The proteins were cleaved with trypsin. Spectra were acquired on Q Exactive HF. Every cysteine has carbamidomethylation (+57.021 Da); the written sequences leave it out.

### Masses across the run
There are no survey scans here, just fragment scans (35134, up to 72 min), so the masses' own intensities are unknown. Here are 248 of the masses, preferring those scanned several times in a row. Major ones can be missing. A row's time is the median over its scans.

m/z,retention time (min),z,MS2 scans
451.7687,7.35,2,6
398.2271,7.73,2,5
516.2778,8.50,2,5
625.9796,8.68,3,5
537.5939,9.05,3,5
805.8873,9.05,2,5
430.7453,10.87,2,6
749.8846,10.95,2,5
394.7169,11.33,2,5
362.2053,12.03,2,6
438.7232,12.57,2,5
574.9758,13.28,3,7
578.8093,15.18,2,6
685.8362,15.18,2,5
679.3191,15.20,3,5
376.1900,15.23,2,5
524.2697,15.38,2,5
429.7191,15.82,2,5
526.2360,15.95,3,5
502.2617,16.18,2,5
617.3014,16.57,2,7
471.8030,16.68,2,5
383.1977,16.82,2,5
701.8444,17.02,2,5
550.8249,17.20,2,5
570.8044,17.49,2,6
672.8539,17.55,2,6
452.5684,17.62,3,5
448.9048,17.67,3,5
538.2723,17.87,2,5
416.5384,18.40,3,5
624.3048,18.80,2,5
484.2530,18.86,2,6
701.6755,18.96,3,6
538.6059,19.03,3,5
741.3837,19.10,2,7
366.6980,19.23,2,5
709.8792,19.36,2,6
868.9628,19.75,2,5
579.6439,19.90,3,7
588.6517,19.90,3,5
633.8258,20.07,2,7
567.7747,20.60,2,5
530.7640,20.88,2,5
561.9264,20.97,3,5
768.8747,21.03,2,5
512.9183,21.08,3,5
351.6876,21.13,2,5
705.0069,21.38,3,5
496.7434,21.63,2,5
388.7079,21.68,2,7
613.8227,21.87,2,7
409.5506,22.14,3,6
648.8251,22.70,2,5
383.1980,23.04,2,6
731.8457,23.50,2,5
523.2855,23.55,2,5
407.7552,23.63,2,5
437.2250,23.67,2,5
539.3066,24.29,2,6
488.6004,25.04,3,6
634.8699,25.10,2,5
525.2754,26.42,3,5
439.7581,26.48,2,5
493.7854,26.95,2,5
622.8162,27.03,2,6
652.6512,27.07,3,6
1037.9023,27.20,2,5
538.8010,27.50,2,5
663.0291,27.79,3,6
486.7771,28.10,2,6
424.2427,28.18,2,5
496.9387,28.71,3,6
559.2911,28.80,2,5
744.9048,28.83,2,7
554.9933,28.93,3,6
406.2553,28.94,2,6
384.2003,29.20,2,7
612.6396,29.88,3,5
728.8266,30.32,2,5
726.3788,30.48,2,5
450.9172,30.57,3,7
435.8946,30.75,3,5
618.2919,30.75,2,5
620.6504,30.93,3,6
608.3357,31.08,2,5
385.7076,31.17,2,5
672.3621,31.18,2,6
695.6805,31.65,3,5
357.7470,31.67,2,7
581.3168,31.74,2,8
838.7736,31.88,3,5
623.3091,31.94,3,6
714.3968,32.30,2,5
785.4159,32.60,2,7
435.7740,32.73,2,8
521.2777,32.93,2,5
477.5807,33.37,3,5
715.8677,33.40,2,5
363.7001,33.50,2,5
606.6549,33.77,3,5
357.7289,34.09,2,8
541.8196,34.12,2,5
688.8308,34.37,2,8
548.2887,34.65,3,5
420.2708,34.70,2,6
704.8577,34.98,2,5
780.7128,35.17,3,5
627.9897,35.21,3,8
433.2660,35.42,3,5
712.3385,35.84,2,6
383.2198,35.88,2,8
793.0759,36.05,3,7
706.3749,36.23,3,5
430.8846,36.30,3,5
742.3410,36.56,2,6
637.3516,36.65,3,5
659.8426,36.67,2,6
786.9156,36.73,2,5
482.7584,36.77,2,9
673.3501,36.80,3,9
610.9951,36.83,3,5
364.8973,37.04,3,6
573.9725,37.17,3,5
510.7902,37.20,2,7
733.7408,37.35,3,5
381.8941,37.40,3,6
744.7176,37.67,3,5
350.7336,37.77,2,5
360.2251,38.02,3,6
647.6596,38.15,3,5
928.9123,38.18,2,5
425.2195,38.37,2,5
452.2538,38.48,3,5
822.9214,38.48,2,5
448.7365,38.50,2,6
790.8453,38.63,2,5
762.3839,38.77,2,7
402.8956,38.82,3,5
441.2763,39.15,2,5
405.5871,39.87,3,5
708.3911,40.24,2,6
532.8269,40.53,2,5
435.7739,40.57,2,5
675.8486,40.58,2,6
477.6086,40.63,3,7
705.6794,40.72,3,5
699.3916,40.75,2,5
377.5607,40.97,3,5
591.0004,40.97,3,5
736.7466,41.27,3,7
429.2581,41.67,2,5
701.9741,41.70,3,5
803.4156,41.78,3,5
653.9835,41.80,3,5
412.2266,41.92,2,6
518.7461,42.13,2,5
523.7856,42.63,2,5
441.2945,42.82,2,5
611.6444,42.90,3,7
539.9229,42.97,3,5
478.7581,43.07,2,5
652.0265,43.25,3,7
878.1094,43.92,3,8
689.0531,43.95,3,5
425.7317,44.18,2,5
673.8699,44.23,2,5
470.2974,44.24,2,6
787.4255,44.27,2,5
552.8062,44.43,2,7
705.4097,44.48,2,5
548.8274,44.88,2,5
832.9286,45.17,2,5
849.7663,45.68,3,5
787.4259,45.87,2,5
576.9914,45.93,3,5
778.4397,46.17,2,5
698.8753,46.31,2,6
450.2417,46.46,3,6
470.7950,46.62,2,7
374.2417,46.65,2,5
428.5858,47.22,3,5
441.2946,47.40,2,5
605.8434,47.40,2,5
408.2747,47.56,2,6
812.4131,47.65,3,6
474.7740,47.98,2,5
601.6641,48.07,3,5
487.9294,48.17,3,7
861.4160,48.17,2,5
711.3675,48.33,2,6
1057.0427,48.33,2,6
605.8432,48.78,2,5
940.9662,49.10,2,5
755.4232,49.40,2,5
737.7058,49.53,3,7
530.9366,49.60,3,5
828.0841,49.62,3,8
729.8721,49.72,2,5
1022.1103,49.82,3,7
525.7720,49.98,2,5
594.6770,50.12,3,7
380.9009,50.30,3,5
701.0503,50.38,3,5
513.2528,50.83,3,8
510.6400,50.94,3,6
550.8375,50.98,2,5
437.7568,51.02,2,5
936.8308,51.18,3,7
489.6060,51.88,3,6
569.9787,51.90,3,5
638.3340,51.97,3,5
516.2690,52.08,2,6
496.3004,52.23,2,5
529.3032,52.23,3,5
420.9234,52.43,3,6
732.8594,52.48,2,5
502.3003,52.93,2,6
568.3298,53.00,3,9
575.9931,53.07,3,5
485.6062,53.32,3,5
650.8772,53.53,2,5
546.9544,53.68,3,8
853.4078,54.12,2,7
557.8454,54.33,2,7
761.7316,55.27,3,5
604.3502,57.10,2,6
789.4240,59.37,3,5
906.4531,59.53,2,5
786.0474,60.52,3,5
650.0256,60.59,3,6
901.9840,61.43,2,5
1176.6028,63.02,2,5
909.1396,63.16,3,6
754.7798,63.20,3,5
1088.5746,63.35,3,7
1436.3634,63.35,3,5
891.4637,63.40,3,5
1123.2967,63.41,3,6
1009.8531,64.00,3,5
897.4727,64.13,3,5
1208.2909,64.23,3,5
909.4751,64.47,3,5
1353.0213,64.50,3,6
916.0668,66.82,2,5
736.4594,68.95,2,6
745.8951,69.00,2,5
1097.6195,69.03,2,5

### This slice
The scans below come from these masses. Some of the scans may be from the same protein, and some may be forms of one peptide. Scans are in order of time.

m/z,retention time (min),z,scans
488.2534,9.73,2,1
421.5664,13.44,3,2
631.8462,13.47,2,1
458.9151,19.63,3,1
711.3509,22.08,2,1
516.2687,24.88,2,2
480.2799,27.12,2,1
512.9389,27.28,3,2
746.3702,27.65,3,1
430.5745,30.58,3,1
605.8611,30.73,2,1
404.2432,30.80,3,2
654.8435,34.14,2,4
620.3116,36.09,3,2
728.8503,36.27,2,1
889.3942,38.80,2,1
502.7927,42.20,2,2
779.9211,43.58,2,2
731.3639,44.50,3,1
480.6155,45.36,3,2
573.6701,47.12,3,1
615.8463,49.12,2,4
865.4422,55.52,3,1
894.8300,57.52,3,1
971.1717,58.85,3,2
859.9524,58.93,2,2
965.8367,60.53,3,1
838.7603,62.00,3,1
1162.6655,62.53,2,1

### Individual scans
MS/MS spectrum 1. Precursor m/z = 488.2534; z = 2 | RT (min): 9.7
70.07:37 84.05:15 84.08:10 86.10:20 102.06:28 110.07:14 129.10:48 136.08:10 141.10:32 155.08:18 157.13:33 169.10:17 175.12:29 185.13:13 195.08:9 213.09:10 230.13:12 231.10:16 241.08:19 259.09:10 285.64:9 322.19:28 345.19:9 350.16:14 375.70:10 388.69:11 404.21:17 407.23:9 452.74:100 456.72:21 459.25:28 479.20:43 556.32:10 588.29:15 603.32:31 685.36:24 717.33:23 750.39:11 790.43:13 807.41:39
Putative peptide: APGFGENRK
ID confidence: 99%
Fragment ions:
* 603.32 = y5
* 750.39 = y6
* 375.70 = y6²⁺
* 807.41 = y7
* 404.21 = y7²⁺
* 452.74 = y8²⁺
* 169.10 = b2
* 129.10 = y1-H2O
* 141.10 = a2
* 70.07 = immonium P
* 84.05 = immonium E-H2O
* 84.08 = immonium K-NH3
* 102.06 = immonium E

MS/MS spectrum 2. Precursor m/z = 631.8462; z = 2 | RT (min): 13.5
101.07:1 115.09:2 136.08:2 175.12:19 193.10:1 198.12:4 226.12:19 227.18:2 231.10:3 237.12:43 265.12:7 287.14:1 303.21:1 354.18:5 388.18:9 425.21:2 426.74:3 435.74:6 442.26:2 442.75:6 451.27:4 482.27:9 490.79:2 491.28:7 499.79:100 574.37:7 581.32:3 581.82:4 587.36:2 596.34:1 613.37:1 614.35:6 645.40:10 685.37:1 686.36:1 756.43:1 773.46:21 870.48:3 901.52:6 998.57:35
Putative peptide: TYPQQAGTIRK
ID confidence: 99%
Fragment ions:
* 303.21 = y2
* 574.37 = y5
* 645.40 = y6
* 773.46 = y7
* 901.52 = y8
* 451.27 = y8²⁺
* 998.57 = y9
* 499.79 = y9²⁺
* 581.32 = y10²⁺
* 265.12 = b2
* 756.43 = y7-NH3
* 442.26 = y8-H2O²⁺
* 442.75 = y8-NH3²⁺
* 490.79 = y9-H2O²⁺
* 491.28 = y9-NH3²⁺
* 237.12 = a2
* 198.12 = internal-PQ-CO
* 226.12 = internal-PQ
* 354.18 = internal-PQQ
* 425.21 = internal-PQQA
* 101.07 = immonium Q
* 136.08 = immonium Y
* 581.82 = y10²⁺ 13C

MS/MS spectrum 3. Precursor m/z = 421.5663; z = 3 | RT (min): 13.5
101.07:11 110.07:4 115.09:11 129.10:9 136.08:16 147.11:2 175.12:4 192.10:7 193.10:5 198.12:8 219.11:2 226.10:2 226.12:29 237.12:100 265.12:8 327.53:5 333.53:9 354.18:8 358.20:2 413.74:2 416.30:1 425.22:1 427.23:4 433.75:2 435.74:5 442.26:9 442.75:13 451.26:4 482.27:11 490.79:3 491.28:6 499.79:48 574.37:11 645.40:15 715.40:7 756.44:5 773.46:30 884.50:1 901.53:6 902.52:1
The same neutral mass as scan 2, at another charge and at about the same time. Shared peaks include that scan's b2, y5, y6, y7, y8, y8²⁺ and y9²⁺.
Putative peptide: TYPQQAGTIRK
ID confidence: 99%
Fragment ions:
* 147.11 = y1
* 416.30 = y3
* 574.37 = y5
* 645.40 = y6
* 773.46 = y7
* 901.53 = y8
* 451.26 = y8²⁺
* 499.79 = y9²⁺
* 333.53 = y9³⁺
* 265.12 = b2
* 129.10 = y1-H2O
* 756.44 = y7-NH3
* 884.50 = y8-NH3
* 442.26 = y8-H2O²⁺
* 442.75 = y8-NH3²⁺
* 490.79 = y9-H2O²⁺
* 491.28 = y9-NH3²⁺
* 237.12 = a2
* 198.12 = internal-PQ-CO
* 226.12 = internal-PQ
* 354.18 = internal-PQQ
* 425.22 = internal-PQQA
* 101.07 = immonium Q
* 136.08 = immonium Y

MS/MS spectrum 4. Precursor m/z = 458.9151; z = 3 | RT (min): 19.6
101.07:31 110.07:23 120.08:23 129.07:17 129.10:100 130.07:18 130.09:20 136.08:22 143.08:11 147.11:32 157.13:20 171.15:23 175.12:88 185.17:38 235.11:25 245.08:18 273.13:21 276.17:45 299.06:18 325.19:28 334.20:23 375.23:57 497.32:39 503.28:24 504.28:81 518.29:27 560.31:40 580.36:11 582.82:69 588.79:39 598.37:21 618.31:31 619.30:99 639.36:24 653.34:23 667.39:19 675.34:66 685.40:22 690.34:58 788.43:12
Putative peptide: IRVQTSADEVTR
ID confidence: 99%
Fragment ions:
* 175.12 = y1
* 276.17 = y2
* 375.23 = y3
* 504.28 = y4
* 619.30 = y5
* 690.34 = y6
* 497.32 = b4
* 598.37 = b5
* 685.40 = b6
* 580.36 = b5-H2O
* 667.39 = b6-H2O
* 334.20 = b6-H2O²⁺
* 245.08 = internal-DE
* 101.07 = immonium Q

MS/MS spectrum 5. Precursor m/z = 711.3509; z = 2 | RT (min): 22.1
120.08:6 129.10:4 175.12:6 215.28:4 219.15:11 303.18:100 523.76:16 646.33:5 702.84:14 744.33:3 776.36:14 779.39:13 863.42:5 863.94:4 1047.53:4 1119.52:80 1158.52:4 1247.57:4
Putative peptide: unknown

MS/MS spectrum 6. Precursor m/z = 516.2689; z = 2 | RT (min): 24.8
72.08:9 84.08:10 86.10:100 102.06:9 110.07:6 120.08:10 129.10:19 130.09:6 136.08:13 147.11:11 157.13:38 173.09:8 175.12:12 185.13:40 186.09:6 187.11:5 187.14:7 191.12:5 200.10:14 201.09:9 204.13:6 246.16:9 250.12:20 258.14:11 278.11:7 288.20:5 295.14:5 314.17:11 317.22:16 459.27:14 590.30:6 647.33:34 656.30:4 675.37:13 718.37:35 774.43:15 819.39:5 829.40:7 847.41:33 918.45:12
Putative peptide: LAEAGMNVAR
ID confidence: 99%
Fragment ions:
* 175.12 = y1
* 246.16 = y2
* 459.27 = y4
* 590.30 = y5
* 647.33 = y6
* 718.37 = y7
* 847.41 = y8
* 918.45 = y9
* 185.13 = b2
* 314.17 = b3
* 829.40 = y8-H2O
* 157.13 = a2
* 173.09 = internal-AE-CO
* 201.09 = internal-AE
* 72.08 = immonium V
* 86.10 = immonium L/I
* 102.06 = immonium E

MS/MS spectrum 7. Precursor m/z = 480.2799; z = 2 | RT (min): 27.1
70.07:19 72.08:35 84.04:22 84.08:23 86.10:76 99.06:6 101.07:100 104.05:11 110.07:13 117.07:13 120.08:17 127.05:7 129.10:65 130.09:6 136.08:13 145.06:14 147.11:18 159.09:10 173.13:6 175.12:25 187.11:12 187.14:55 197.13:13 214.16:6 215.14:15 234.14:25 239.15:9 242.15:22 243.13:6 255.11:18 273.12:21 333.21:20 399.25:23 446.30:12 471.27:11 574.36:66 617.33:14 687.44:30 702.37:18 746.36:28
Putative peptide: GSQIGAIVSK
ID confidence: 99%
Fragment ions:
* 147.11 = y1
* 234.14 = y2
* 333.21 = y3
* 446.30 = y4
* 574.36 = y6
* 687.44 = y7
* 145.06 = b2
* 273.12 = b3
* 129.10 = y1-H2O
* 130.09 = y1-NH3
* 399.25 = y8-H2O²⁺
* 127.05 = b2-H2O
* 255.11 = b3-H2O
* 117.07 = a2
* 471.27 = precursor-H2O²⁺
* 187.11 = internal-VS
* 214.16 = internal-QI-CO
* 242.15 = internal-QI
* 72.08 = immonium V
* 84.04 = immonium Q-NH3
* 84.08 = immonium K-NH3
* 86.10 = immonium L/I
* 101.07 = immonium Q

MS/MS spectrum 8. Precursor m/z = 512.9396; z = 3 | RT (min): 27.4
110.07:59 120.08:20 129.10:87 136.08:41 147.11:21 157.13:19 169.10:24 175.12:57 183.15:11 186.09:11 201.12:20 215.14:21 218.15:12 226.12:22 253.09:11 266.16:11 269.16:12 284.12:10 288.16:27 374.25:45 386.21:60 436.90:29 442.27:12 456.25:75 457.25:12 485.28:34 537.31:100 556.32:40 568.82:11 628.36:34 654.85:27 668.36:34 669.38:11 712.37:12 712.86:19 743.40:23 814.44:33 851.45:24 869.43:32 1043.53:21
Putative peptide: IDHKFDLMYAKR
ID confidence: 99%
Fragment ions:
* 175.12 = y1
* 374.25 = y3
* 537.31 = y4
* 269.16 = y4²⁺
* 668.36 = y5
* 1043.53 = y8
* 654.85 = y10²⁺
* 436.90 = y10³⁺
* 712.37 = y11²⁺
* 851.45 = b7-H2O
* 201.12 = a2
* 110.07 = immonium H
* 120.08 = immonium F
* 136.08 = immonium Y

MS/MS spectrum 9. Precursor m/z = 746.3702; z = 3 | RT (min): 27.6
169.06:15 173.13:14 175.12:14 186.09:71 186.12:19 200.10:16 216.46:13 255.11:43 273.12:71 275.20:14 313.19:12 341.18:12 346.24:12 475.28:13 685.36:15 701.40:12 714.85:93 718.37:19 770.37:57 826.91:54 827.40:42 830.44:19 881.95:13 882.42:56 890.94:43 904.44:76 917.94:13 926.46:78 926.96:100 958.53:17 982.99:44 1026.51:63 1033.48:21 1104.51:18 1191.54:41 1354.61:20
Putative peptide: none found

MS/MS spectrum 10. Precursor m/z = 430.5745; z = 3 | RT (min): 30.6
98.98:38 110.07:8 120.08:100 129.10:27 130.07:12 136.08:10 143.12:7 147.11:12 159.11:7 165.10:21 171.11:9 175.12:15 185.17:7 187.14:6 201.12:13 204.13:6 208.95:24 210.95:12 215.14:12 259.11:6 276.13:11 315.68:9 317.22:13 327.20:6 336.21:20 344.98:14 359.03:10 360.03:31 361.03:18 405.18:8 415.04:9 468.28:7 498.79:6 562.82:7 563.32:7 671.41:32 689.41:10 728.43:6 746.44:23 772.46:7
Putative peptide: FQELTPEKLGK
ID confidence: 99%
Fragment ions:
* 147.11 = y1
* 204.13 = y2
* 317.22 = y3
* 159.11 = y3²⁺
* 671.41 = y6
* 336.21 = y6²⁺
* 772.46 = y7
* 276.13 = b2
* 405.18 = b3
* 129.10 = y1-H2O
* 327.20 = y6-H2O²⁺
* 498.79 = y9-H2O²⁺
* 562.82 = y10-H2O²⁺
* 563.32 = y10-NH3²⁺
* 259.11 = b2-NH3
* 143.12 = internal-LG-CO
* 171.11 = internal-LG
* 187.14 = internal-LT-CO
* 215.14 = internal-LT
* 468.28 = internal-PEKL
* 120.08 = immonium F

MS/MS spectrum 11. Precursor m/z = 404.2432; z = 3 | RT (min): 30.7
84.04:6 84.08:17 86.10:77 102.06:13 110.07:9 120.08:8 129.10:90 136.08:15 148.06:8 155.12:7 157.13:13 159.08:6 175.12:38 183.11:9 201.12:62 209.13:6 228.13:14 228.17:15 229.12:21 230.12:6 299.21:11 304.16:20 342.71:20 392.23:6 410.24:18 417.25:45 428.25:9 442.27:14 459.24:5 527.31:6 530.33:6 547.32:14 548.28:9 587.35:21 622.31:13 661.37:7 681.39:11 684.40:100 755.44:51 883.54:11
Putative peptide: VEVKAPGILER
ID confidence: 99%
Fragment ions:
* 175.12 = y1
* 304.16 = y2
* 417.25 = y3
* 209.13 = y3²⁺
* 530.33 = y4
* 587.35 = y5
* 684.40 = y6
* 342.71 = y6²⁺
* 755.44 = y7
* 883.54 = y8
* 442.27 = y8²⁺
* 229.12 = b2
* 681.39 = b7
* 547.32 = y10-H2O²⁺
* 201.12 = a2
* 228.17 = internal-VK
* 299.21 = internal-VKA
* 428.25 = internal-EVKA
* 84.04 = immonium E-H2O
* 84.08 = immonium K-NH3
* 86.10 = immonium L/I
* 102.06 = immonium E

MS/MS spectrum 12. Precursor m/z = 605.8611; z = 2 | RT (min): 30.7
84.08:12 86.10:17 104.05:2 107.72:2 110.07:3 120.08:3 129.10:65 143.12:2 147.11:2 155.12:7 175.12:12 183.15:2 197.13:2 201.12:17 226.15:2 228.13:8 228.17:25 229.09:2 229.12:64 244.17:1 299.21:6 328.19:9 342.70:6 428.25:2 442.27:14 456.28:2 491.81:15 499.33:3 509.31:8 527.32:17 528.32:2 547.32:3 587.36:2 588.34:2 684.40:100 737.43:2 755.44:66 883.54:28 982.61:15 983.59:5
Same neutral mass as scan 11, at another charge and at about the same time. The peaks in common include scan 11's b2, y1, y5, y6, y6²⁺, y7, y8 and y8²⁺.
Putative peptide: VEVKAPGILER
ID confidence: 99%
Fragment ions:
* 175.12 = y1
* 587.36 = y5
* 684.40 = y6
* 342.70 = y6²⁺
* 755.44 = y7
* 883.54 = y8
* 442.27 = y8²⁺
* 982.61 = y9
* 491.81 = y9²⁺
* 229.12 = b2
* 328.19 = b3
* 456.28 = b4
* 527.32 = b5
* 737.43 = y7-H2O
* 547.32 = y10-H2O²⁺
* 509.31 = b5-H2O
* 201.12 = a2
* 499.33 = a5
* 228.17 = internal-VK
* 299.21 = internal-VKA
* 428.25 = internal-EVKA
* 84.08 = immonium K-NH3
* 86.10 = immonium L/I

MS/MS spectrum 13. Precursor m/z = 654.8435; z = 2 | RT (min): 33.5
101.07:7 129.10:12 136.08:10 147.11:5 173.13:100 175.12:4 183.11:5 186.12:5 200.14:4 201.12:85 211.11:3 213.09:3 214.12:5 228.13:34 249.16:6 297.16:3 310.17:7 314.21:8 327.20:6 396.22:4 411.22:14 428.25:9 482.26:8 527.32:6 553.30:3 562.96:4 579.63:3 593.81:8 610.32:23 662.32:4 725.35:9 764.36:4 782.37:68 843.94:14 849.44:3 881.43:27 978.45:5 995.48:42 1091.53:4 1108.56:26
Putative peptide: TVLNVGDGAATYK
ID confidence: 75%
Next best: something else (prob. 25%)
Fragment ions:
* 147.11 = y1
* 310.17 = y2
* 411.22 = y3
* 482.26 = y4
* 553.30 = y5
* 610.32 = y6
* 725.35 = y7
* 782.37 = y8
* 881.43 = y9
* 995.48 = y10
* 1108.56 = y11
* 201.12 = b2
* 314.21 = b3
* 428.25 = b4
* 527.32 = b5
* 129.10 = y1-H2O
* 764.36 = y8-H2O
* 978.45 = y10-NH3
* 1091.53 = y11-NH3
* 183.11 = b2-H2O
* 173.13 = a2
* 186.12 = internal-NV-CO
* 200.14 = internal-LN-CO
* 214.12 = internal-NV
* 228.13 = internal-LN
* 327.20 = internal-VLN
* 136.08 = immonium Y

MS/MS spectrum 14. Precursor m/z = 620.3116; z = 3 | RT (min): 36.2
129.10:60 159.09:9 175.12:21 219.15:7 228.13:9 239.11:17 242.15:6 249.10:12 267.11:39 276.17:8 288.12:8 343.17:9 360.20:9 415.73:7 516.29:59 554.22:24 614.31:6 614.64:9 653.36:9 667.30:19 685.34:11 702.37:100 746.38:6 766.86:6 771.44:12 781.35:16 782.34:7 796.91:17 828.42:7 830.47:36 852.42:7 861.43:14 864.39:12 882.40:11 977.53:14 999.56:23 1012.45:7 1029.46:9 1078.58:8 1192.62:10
Putative peptide: HETADINTFKWGVANR
ID confidence: 99%
Fragment ions:
* 175.12 = y1
* 360.20 = y3
* 516.29 = y5
* 702.37 = y6
* 830.47 = y7
* 415.73 = y7²⁺
* 977.53 = y8
* 1078.58 = y9
* 1192.62 = y10
* 653.36 = y11²⁺
* 746.38 = y13²⁺
* 796.91 = y14²⁺
* 861.43 = y15²⁺
* 267.11 = b2
* 554.22 = b5
* 667.30 = b6
* 781.35 = b7
* 882.40 = b8
* 1029.46 = b9
* 343.17 = y3-NH3
* 685.34 = y6-NH3
* 852.42 = y15-H2O²⁺
* 249.10 = b2-H2O
* 864.39 = b8-H2O
* 1012.45 = b9-NH3
* 239.11 = a2
* 614.31 = precursor-H2O³⁺
* 614.64 = precursor-NH3³⁺
* 228.13 = internal-IN
* 276.17 = internal-FK
* 288.12 = internal-TAD
* 159.09 = immonium W

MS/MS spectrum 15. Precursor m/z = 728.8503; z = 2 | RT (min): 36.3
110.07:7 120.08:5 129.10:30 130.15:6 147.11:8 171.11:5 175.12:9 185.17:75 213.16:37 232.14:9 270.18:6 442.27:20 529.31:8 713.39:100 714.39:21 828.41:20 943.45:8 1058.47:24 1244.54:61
Putative peptide: VLGEDDDPSSPIGR
ID confidence: 99%
Fragment ions:
* 175.12 = y1
* 232.14 = y2
* 442.27 = y4
* 529.31 = y5
* 713.39 = y7
* 828.41 = y8
* 943.45 = y9
* 1058.47 = y10
* 1244.54 = y12
* 213.16 = b2
* 270.18 = b3
* 185.17 = a2
* 171.11 = internal-LG

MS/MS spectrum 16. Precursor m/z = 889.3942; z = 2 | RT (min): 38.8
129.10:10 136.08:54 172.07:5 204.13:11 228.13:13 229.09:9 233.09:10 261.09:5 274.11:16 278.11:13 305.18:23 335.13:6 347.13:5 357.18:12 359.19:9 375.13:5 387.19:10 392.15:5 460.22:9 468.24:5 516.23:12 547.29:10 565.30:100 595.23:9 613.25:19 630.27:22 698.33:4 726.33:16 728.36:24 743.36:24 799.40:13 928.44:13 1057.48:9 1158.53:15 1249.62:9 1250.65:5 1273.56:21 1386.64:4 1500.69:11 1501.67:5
Putative peptide: YNGGLDTEEAYPYTGK
ID confidence: 90%
Fragment ions:
* 204.13 = y2
* 305.18 = y3
* 468.24 = y4
* 565.30 = y5
* 728.36 = y6
* 799.40 = y7
* 928.44 = y8
* 1057.48 = y9
* 1158.53 = y10
* 1273.56 = y11
* 1386.64 = y12
* 1500.69 = y14
* 278.11 = b2
* 335.13 = b3
* 392.15 = b4
* 129.10 = y1-H2O
* 547.29 = y5-H2O
* 261.09 = b2-NH3
* 375.13 = b4-NH3
* 172.07 = internal-NG
* 228.13 = internal-GGL
* 229.09 = internal-NGG
* 387.19 = internal-GLDT
* 136.08 = immonium Y

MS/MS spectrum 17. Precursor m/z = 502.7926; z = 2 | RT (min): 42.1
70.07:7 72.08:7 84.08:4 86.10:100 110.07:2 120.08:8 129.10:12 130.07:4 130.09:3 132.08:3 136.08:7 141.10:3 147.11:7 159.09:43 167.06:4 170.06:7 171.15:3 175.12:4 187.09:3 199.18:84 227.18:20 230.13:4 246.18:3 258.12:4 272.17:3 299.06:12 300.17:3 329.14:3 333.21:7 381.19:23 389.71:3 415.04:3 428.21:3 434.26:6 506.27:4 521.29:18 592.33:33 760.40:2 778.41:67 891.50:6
Putative peptide: LLWASTSVK
ID confidence: 99%
Fragment ions:
* 147.11 = y1
* 246.18 = y2
* 333.21 = y3
* 434.26 = y4
* 521.29 = y5
* 592.33 = y6
* 778.41 = y7
* 389.71 = y7²⁺
* 891.50 = y8
* 227.18 = b2
* 129.10 = y1-H2O
* 130.09 = y1-NH3
* 760.40 = y7-H2O
* 381.19 = y7-NH3²⁺
* 199.18 = a2
* 230.13 = internal-WA-CO
* 258.12 = internal-WA
* 272.17 = internal-LW-CO
* 300.17 = internal-LW
* 72.08 = immonium V
* 84.08 = immonium K-NH3
* 86.10 = immonium L/I
* 159.09 = immonium W

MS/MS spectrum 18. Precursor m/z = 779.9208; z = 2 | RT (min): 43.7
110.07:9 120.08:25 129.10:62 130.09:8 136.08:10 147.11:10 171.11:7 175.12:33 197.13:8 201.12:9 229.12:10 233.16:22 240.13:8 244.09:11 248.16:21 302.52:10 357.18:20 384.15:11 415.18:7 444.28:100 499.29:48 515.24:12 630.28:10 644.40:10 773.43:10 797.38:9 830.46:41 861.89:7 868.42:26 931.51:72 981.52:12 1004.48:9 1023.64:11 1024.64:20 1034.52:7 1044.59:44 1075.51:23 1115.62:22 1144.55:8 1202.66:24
Putative peptide: IDQSALTGESLPVTK
ID confidence: 99%
Fragment ions:
* 147.11 = y1
* 248.16 = y2
* 444.28 = y4
* 644.40 = y6
* 830.46 = y8
* 931.51 = y9
* 1044.59 = y10
* 1115.62 = y11
* 1202.66 = y12
* 229.12 = b2
* 357.18 = b3
* 515.24 = b5
* 129.10 = y1-H2O
* 130.09 = y1-NH3
* 201.12 = a2
* 197.13 = internal-PV
* 244.09 = internal-DQ

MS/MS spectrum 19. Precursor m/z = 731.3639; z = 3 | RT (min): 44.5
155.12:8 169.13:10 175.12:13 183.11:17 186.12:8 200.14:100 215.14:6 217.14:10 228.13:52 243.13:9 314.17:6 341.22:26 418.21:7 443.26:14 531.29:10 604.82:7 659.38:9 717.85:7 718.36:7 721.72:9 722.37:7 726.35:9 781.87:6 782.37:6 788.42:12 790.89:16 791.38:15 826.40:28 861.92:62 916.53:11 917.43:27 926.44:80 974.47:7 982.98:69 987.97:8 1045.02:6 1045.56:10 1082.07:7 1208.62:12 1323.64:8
Putative peptide: NLIEAAEQDYEKEKLNER
ID confidence: 99%
Fragment ions:
* 175.12 = y1
* 418.21 = y3
* 531.29 = y4
* 659.38 = y5
* 788.42 = y6
* 916.53 = y7
* 1045.56 = y8
* 1208.62 = y9
* 604.82 = y9²⁺
* 1323.64 = y10
* 726.35 = y11²⁺
* 790.89 = y12²⁺
* 826.40 = y13²⁺
* 861.92 = y14²⁺
* 926.44 = y15²⁺
* 982.98 = y16²⁺
* 228.13 = b2
* 341.22 = b3
* 717.85 = y11-NH3²⁺
* 781.87 = y12-H2O²⁺
* 782.37 = y12-NH3²⁺
* 917.43 = y15-H2O²⁺
* 974.47 = y16-NH3²⁺
* 200.14 = a2
* 215.14 = internal-IE-CO
* 243.13 = internal-IE
* 314.17 = internal-IEA

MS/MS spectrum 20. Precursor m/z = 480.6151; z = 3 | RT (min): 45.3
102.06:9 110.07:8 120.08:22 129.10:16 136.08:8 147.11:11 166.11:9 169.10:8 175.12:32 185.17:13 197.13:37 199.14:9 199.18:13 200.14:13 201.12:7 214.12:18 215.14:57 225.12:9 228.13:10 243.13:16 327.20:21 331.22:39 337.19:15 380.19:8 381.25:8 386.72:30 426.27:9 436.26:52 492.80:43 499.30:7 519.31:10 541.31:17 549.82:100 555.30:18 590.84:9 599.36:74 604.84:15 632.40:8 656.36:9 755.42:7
Putative peptide: unknown

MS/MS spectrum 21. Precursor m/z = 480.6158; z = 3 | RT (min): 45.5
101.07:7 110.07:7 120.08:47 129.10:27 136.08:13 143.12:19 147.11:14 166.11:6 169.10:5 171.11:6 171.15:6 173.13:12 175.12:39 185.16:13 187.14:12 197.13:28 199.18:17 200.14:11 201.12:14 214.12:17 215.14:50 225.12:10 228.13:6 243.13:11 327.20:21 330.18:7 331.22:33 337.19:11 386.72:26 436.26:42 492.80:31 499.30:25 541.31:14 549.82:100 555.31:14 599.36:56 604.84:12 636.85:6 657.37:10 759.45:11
Putative peptide: unassigned

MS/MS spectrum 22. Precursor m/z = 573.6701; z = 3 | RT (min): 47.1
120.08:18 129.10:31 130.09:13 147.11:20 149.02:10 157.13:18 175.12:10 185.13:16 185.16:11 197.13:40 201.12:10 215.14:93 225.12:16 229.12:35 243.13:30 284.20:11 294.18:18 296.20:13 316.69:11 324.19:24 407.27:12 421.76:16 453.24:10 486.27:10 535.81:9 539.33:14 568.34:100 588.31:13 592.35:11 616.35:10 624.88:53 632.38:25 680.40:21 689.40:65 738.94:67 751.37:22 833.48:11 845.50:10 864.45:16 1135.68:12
Putative peptide: ELVELPLRHPQLFK
ID confidence: 99%
Fragment ions:
* 147.11 = y1
* 294.18 = y2
* 407.27 = y3
* 632.38 = y5
* 316.69 = y5²⁺
* 1135.68 = y9
* 568.34 = y9²⁺
* 624.88 = y10²⁺
* 689.40 = y11²⁺
* 738.94 = y12²⁺
* 243.13 = b2
* 129.10 = y1-H2O
* 130.09 = y1-NH3
* 680.40 = y11-H2O²⁺
* 225.12 = b2-H2O
* 324.19 = b3-H2O
* 453.24 = b4-H2O
* 215.14 = a2
* 201.12 = internal-VE-CO
* 229.12 = internal-VE
* 486.27 = internal-PQLF
* 120.08 = immonium F

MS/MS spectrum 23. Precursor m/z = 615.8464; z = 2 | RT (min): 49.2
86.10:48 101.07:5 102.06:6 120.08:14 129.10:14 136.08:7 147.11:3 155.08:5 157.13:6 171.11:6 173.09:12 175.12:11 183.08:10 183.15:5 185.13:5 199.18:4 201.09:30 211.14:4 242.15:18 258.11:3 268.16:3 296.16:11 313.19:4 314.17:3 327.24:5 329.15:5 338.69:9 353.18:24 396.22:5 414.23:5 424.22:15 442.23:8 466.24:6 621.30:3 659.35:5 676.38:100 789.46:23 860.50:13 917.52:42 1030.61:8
Putative peptide: EALGALPLYQR
ID confidence: 99%
Fragment ions:
* 175.12 = y1
* 466.24 = y3
* 676.38 = y5
* 338.69 = y5²⁺
* 789.46 = y6
* 860.50 = y7
* 917.52 = y8
* 1030.61 = y9
* 201.09 = b2
* 314.17 = b3
* 442.23 = b5
* 659.35 = y5-NH3
* 183.08 = b2-H2O
* 296.16 = b3-H2O
* 353.18 = b4-H2O
* 424.22 = b5-H2O
* 102.06 = a1
* 173.09 = a2
* 414.23 = a5
* 157.13 = internal-AL-CO
* 171.11 = internal-LG
* 183.15 = internal-LP-CO
* 185.13 = internal-AL
* 211.14 = internal-LP
* 242.15 = internal-ALG
* 313.19 = internal-ALGA
* 86.10 = immonium L/I
* 101.07 = immonium Q
* 136.08 = immonium Y

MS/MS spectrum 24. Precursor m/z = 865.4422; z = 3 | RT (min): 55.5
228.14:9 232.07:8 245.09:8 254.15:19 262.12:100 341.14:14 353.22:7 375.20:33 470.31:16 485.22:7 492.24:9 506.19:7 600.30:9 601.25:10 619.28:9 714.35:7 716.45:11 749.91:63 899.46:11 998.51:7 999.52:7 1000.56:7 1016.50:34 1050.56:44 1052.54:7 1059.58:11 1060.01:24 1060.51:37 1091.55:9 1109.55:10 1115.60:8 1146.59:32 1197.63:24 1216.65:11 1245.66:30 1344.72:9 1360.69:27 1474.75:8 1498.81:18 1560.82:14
Putative peptide: FNIVSPGADMSIYFPYTEKEKR via the M+2 peak
ID confidence: 90%
Fragment ions:
* 1050.56 = y8
* 1197.63 = y9
* 1360.69 = y10
* 1560.82 = y12
* 1016.50 = y17²⁺
* 1060.01 = y18²⁺
* 1109.55 = y19²⁺
* 262.12 = b2
* 375.20 = b3
* 245.09 = b2-NH3
* 228.14 = internal-NI
* 341.14 = internal-PGAD
* 1060.51 = y18²⁺ 13C

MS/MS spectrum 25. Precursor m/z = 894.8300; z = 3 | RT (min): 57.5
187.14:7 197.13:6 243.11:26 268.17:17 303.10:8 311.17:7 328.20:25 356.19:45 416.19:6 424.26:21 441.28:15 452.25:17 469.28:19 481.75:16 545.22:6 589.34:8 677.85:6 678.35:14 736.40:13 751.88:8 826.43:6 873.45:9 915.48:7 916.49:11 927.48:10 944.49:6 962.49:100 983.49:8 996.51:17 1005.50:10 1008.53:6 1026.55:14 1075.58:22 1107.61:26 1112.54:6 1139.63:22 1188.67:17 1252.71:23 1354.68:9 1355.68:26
Putative peptide: AGNLIPVSVKEGDNVLLPEFGGTQVK via the M+1 peak
ID confidence: 80%
Next best: AGNLIPVSVKEGDN[Deamidated]VLLPEFGGTQVK (prob. 10%)
The 1 Da shift has two readings: isotope or deamidation.
Fragment ions for the first candidate:
* 589.34 = y6
* 736.40 = y7
* 962.49 = y9
* 481.75 = y9²⁺
* 1075.58 = y10
* 1188.67 = y11
* 243.11 = b3
* 356.19 = b4
* 469.28 = b5
* 944.49 = y9-H2O
* 452.25 = b5-NH3
* 328.20 = a4
* 441.28 = a5
* 197.13 = internal-PV

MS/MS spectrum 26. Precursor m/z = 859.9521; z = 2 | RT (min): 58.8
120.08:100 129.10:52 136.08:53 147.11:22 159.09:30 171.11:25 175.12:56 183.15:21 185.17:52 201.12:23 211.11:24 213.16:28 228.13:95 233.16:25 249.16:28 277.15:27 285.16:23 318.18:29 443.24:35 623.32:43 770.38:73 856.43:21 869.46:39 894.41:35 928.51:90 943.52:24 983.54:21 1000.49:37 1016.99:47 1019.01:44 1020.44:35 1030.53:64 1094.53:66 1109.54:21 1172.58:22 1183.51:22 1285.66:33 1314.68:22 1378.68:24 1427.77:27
Putative peptide: VQLGNITVDM[Oxidation]VIGGMR
ID confidence: 75%
Next best: VQLGNITVDMVIGGM[Oxidation]R (prob. 10%)
The peaks do not settle the modification site.
Fragment ions for the first candidate:
* 175.12 = y1
* 894.41 = y8
* 1094.53 = y10
* 1378.68 = y13
* 228.13 = b2
* 1030.53 = y10-CH4SO
* 1314.68 = y13-CH4SO
* 1427.77 = y14-CH4SO
* 211.11 = b2-NH3

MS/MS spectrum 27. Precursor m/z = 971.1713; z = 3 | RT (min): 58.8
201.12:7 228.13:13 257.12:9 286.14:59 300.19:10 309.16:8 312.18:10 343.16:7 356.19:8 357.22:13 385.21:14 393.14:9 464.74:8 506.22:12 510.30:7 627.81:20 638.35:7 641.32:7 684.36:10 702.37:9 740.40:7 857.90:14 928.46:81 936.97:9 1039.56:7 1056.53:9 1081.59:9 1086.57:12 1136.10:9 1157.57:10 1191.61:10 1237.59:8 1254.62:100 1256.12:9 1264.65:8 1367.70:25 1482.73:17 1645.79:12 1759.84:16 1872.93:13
Putative peptide: unassigned

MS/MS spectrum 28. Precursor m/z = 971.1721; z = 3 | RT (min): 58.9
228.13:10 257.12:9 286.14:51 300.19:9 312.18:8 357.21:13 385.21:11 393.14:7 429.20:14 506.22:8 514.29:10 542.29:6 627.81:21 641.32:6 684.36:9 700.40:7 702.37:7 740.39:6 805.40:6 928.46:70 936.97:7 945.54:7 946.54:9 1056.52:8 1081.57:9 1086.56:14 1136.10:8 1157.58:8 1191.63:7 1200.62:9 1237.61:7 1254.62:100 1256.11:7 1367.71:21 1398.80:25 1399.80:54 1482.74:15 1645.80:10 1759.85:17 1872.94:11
Putative peptide: unidentified

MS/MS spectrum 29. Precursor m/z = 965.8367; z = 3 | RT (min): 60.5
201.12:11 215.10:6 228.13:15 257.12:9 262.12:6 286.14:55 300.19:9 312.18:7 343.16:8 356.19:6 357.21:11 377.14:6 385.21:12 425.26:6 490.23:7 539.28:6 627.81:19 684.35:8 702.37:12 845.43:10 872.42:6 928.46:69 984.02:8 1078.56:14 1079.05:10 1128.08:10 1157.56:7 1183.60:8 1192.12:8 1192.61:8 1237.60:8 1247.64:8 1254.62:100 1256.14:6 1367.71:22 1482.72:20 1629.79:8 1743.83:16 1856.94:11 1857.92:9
Putative peptide: GIDVQQVSLVINFDLPTQPENYLHR
ID confidence: 99%
Fragment ions:
* 312.18 = y2
* 425.26 = y3
* 702.37 = y5
* 928.46 = y7
* 1157.56 = y9
* 1254.62 = y10
* 627.81 = y10²⁺
* 1367.71 = y11
* 684.35 = y11²⁺
* 1482.72 = y12
* 1629.79 = y13
* 1743.83 = y14
* 872.42 = y14²⁺
* 1856.94 = y15
* 1078.56 = y18²⁺
* 1128.08 = y19²⁺
* 1192.12 = y20²⁺
* 1256.14 = y21²⁺
* 286.14 = b3
* 385.21 = b4
* 1237.60 = y10-NH3
* 1183.60 = y20-NH3²⁺
* 1247.64 = y21-NH3²⁺
* 357.21 = a4
* 201.12 = internal-SL
* 215.10 = internal-DV
* 228.13 = internal-VQ
* 257.12 = internal-QQ
* 262.12 = internal-NF
* 300.19 = internal-VSL
* 343.16 = internal-DVQ
* 356.19 = internal-VQQ
* 377.14 = internal-NFD
* 490.23 = internal-INFD

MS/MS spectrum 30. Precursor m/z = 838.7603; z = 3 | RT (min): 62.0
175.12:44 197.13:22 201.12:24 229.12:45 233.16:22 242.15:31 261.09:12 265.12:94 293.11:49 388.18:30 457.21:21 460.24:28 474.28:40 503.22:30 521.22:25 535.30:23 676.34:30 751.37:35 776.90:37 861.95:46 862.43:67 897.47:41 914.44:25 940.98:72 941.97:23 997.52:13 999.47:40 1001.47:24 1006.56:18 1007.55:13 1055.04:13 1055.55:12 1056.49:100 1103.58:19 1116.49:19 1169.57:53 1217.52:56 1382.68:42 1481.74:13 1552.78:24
Putative peptide: EYLDLSAGIAVNVLGHADSDWLR
ID confidence: 99%
Fragment ions:
* 175.12 = y1
* 474.28 = y3
* 676.34 = y5
* 999.47 = y8
* 1056.49 = y9
* 1169.57 = y10
* 1382.68 = y12
* 1481.74 = y13
* 1552.78 = y14
* 776.90 = y14²⁺
* 861.95 = y16²⁺
* 897.47 = y17²⁺
* 940.98 = y18²⁺
* 997.52 = y19²⁺
* 1055.04 = y20²⁺
* 293.11 = b2
* 521.22 = b4
* 388.18 = b3-H2O
* 503.22 = b4-H2O
* 265.12 = a2
* 201.12 = internal-LS
* 229.12 = internal-LD
* 242.15 = internal-AGI

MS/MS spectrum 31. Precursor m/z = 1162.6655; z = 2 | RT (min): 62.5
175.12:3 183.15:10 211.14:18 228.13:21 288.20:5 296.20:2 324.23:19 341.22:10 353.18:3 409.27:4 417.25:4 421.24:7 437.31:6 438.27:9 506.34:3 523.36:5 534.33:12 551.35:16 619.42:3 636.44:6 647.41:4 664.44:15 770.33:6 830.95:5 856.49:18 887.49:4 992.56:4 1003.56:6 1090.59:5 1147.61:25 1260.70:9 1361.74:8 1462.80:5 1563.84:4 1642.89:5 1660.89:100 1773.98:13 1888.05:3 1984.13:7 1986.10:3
Putative peptide: LNLPILPTTTIGSFPQTVE[Methyl]LR
ID confidence: 40%
Next best: something else (prob. 60%)
Fragment ions:
* 175.12 = y1
* 288.20 = y2
* 856.49 = y7
* 1003.56 = y8
* 1090.59 = y9
* 1147.61 = y10
* 1260.70 = y11
* 1361.74 = y12
* 1462.80 = y13
* 1563.84 = y14
* 1660.89 = y15
* 830.95 = y15²⁺
* 1773.98 = y16
* 887.49 = y16²⁺
* 1984.13 = y18
* 992.56 = y18²⁺
* 228.13 = b2
* 341.22 = b3
* 438.27 = b4
* 551.35 = b5
* 664.44 = b6
* 1642.89 = y15-H2O
* 421.24 = b4-NH3
* 534.33 = b5-NH3
* 647.41 = b6-NH3
* 523.36 = a5
* 636.44 = a6
* 183.15 = internal-LP-CO
* 211.14 = internal-LP
* 324.23 = internal-LPI
* 437.31 = internal-LPIL

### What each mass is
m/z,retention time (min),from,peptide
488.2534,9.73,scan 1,APGFGENRK
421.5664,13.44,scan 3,TYPQQAGTIRK
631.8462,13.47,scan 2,TYPQQAGTIRK
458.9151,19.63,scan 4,IRVQTSADEVTR
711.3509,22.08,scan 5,not assigned
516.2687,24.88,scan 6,LAEAGMNVAR
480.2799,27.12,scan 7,GSQIGAIVSK
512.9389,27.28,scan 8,IDHKFDLMYAKR
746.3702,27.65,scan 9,not assigned
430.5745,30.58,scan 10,FQELTPEKLGK
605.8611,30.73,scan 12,VEVKAPGILER
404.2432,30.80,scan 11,VEVKAPGILER
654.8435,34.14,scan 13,TVLNVGDGAATYK (uncertain)
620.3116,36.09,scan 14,HETADINTFKWGVANR
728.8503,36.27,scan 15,VLGEDDDPSSPIGR
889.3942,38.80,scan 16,YNGGLDTEEAYPYTGK
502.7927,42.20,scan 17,LLWASTSVK
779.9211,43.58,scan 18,IDQSALTGESLPVTK
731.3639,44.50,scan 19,NLIEAAEQDYEKEKLNER
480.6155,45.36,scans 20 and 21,not assigned
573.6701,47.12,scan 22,ELVELPLRHPQLFK
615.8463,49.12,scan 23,EALGALPLYQR
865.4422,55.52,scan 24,FNIVSPGADMSIYFPYTEKEKR via the M+2 peak
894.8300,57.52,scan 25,AGNLIPVSVKEGDNVLLPEFGGTQVK via the M+1 peak (uncertain)
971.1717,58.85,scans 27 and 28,not assigned
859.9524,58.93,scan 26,VQLGNITVDM[Oxidation]VIGGMR (site uncertain)
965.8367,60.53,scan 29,GIDVQQVSLVINFDLPTQPENYLHR
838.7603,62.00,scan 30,EYLDLSAGIAVNVLGHADSDWLR
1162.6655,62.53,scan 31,LNLPILPTTTIGSFPQTVE[Methyl]LR (only a guess)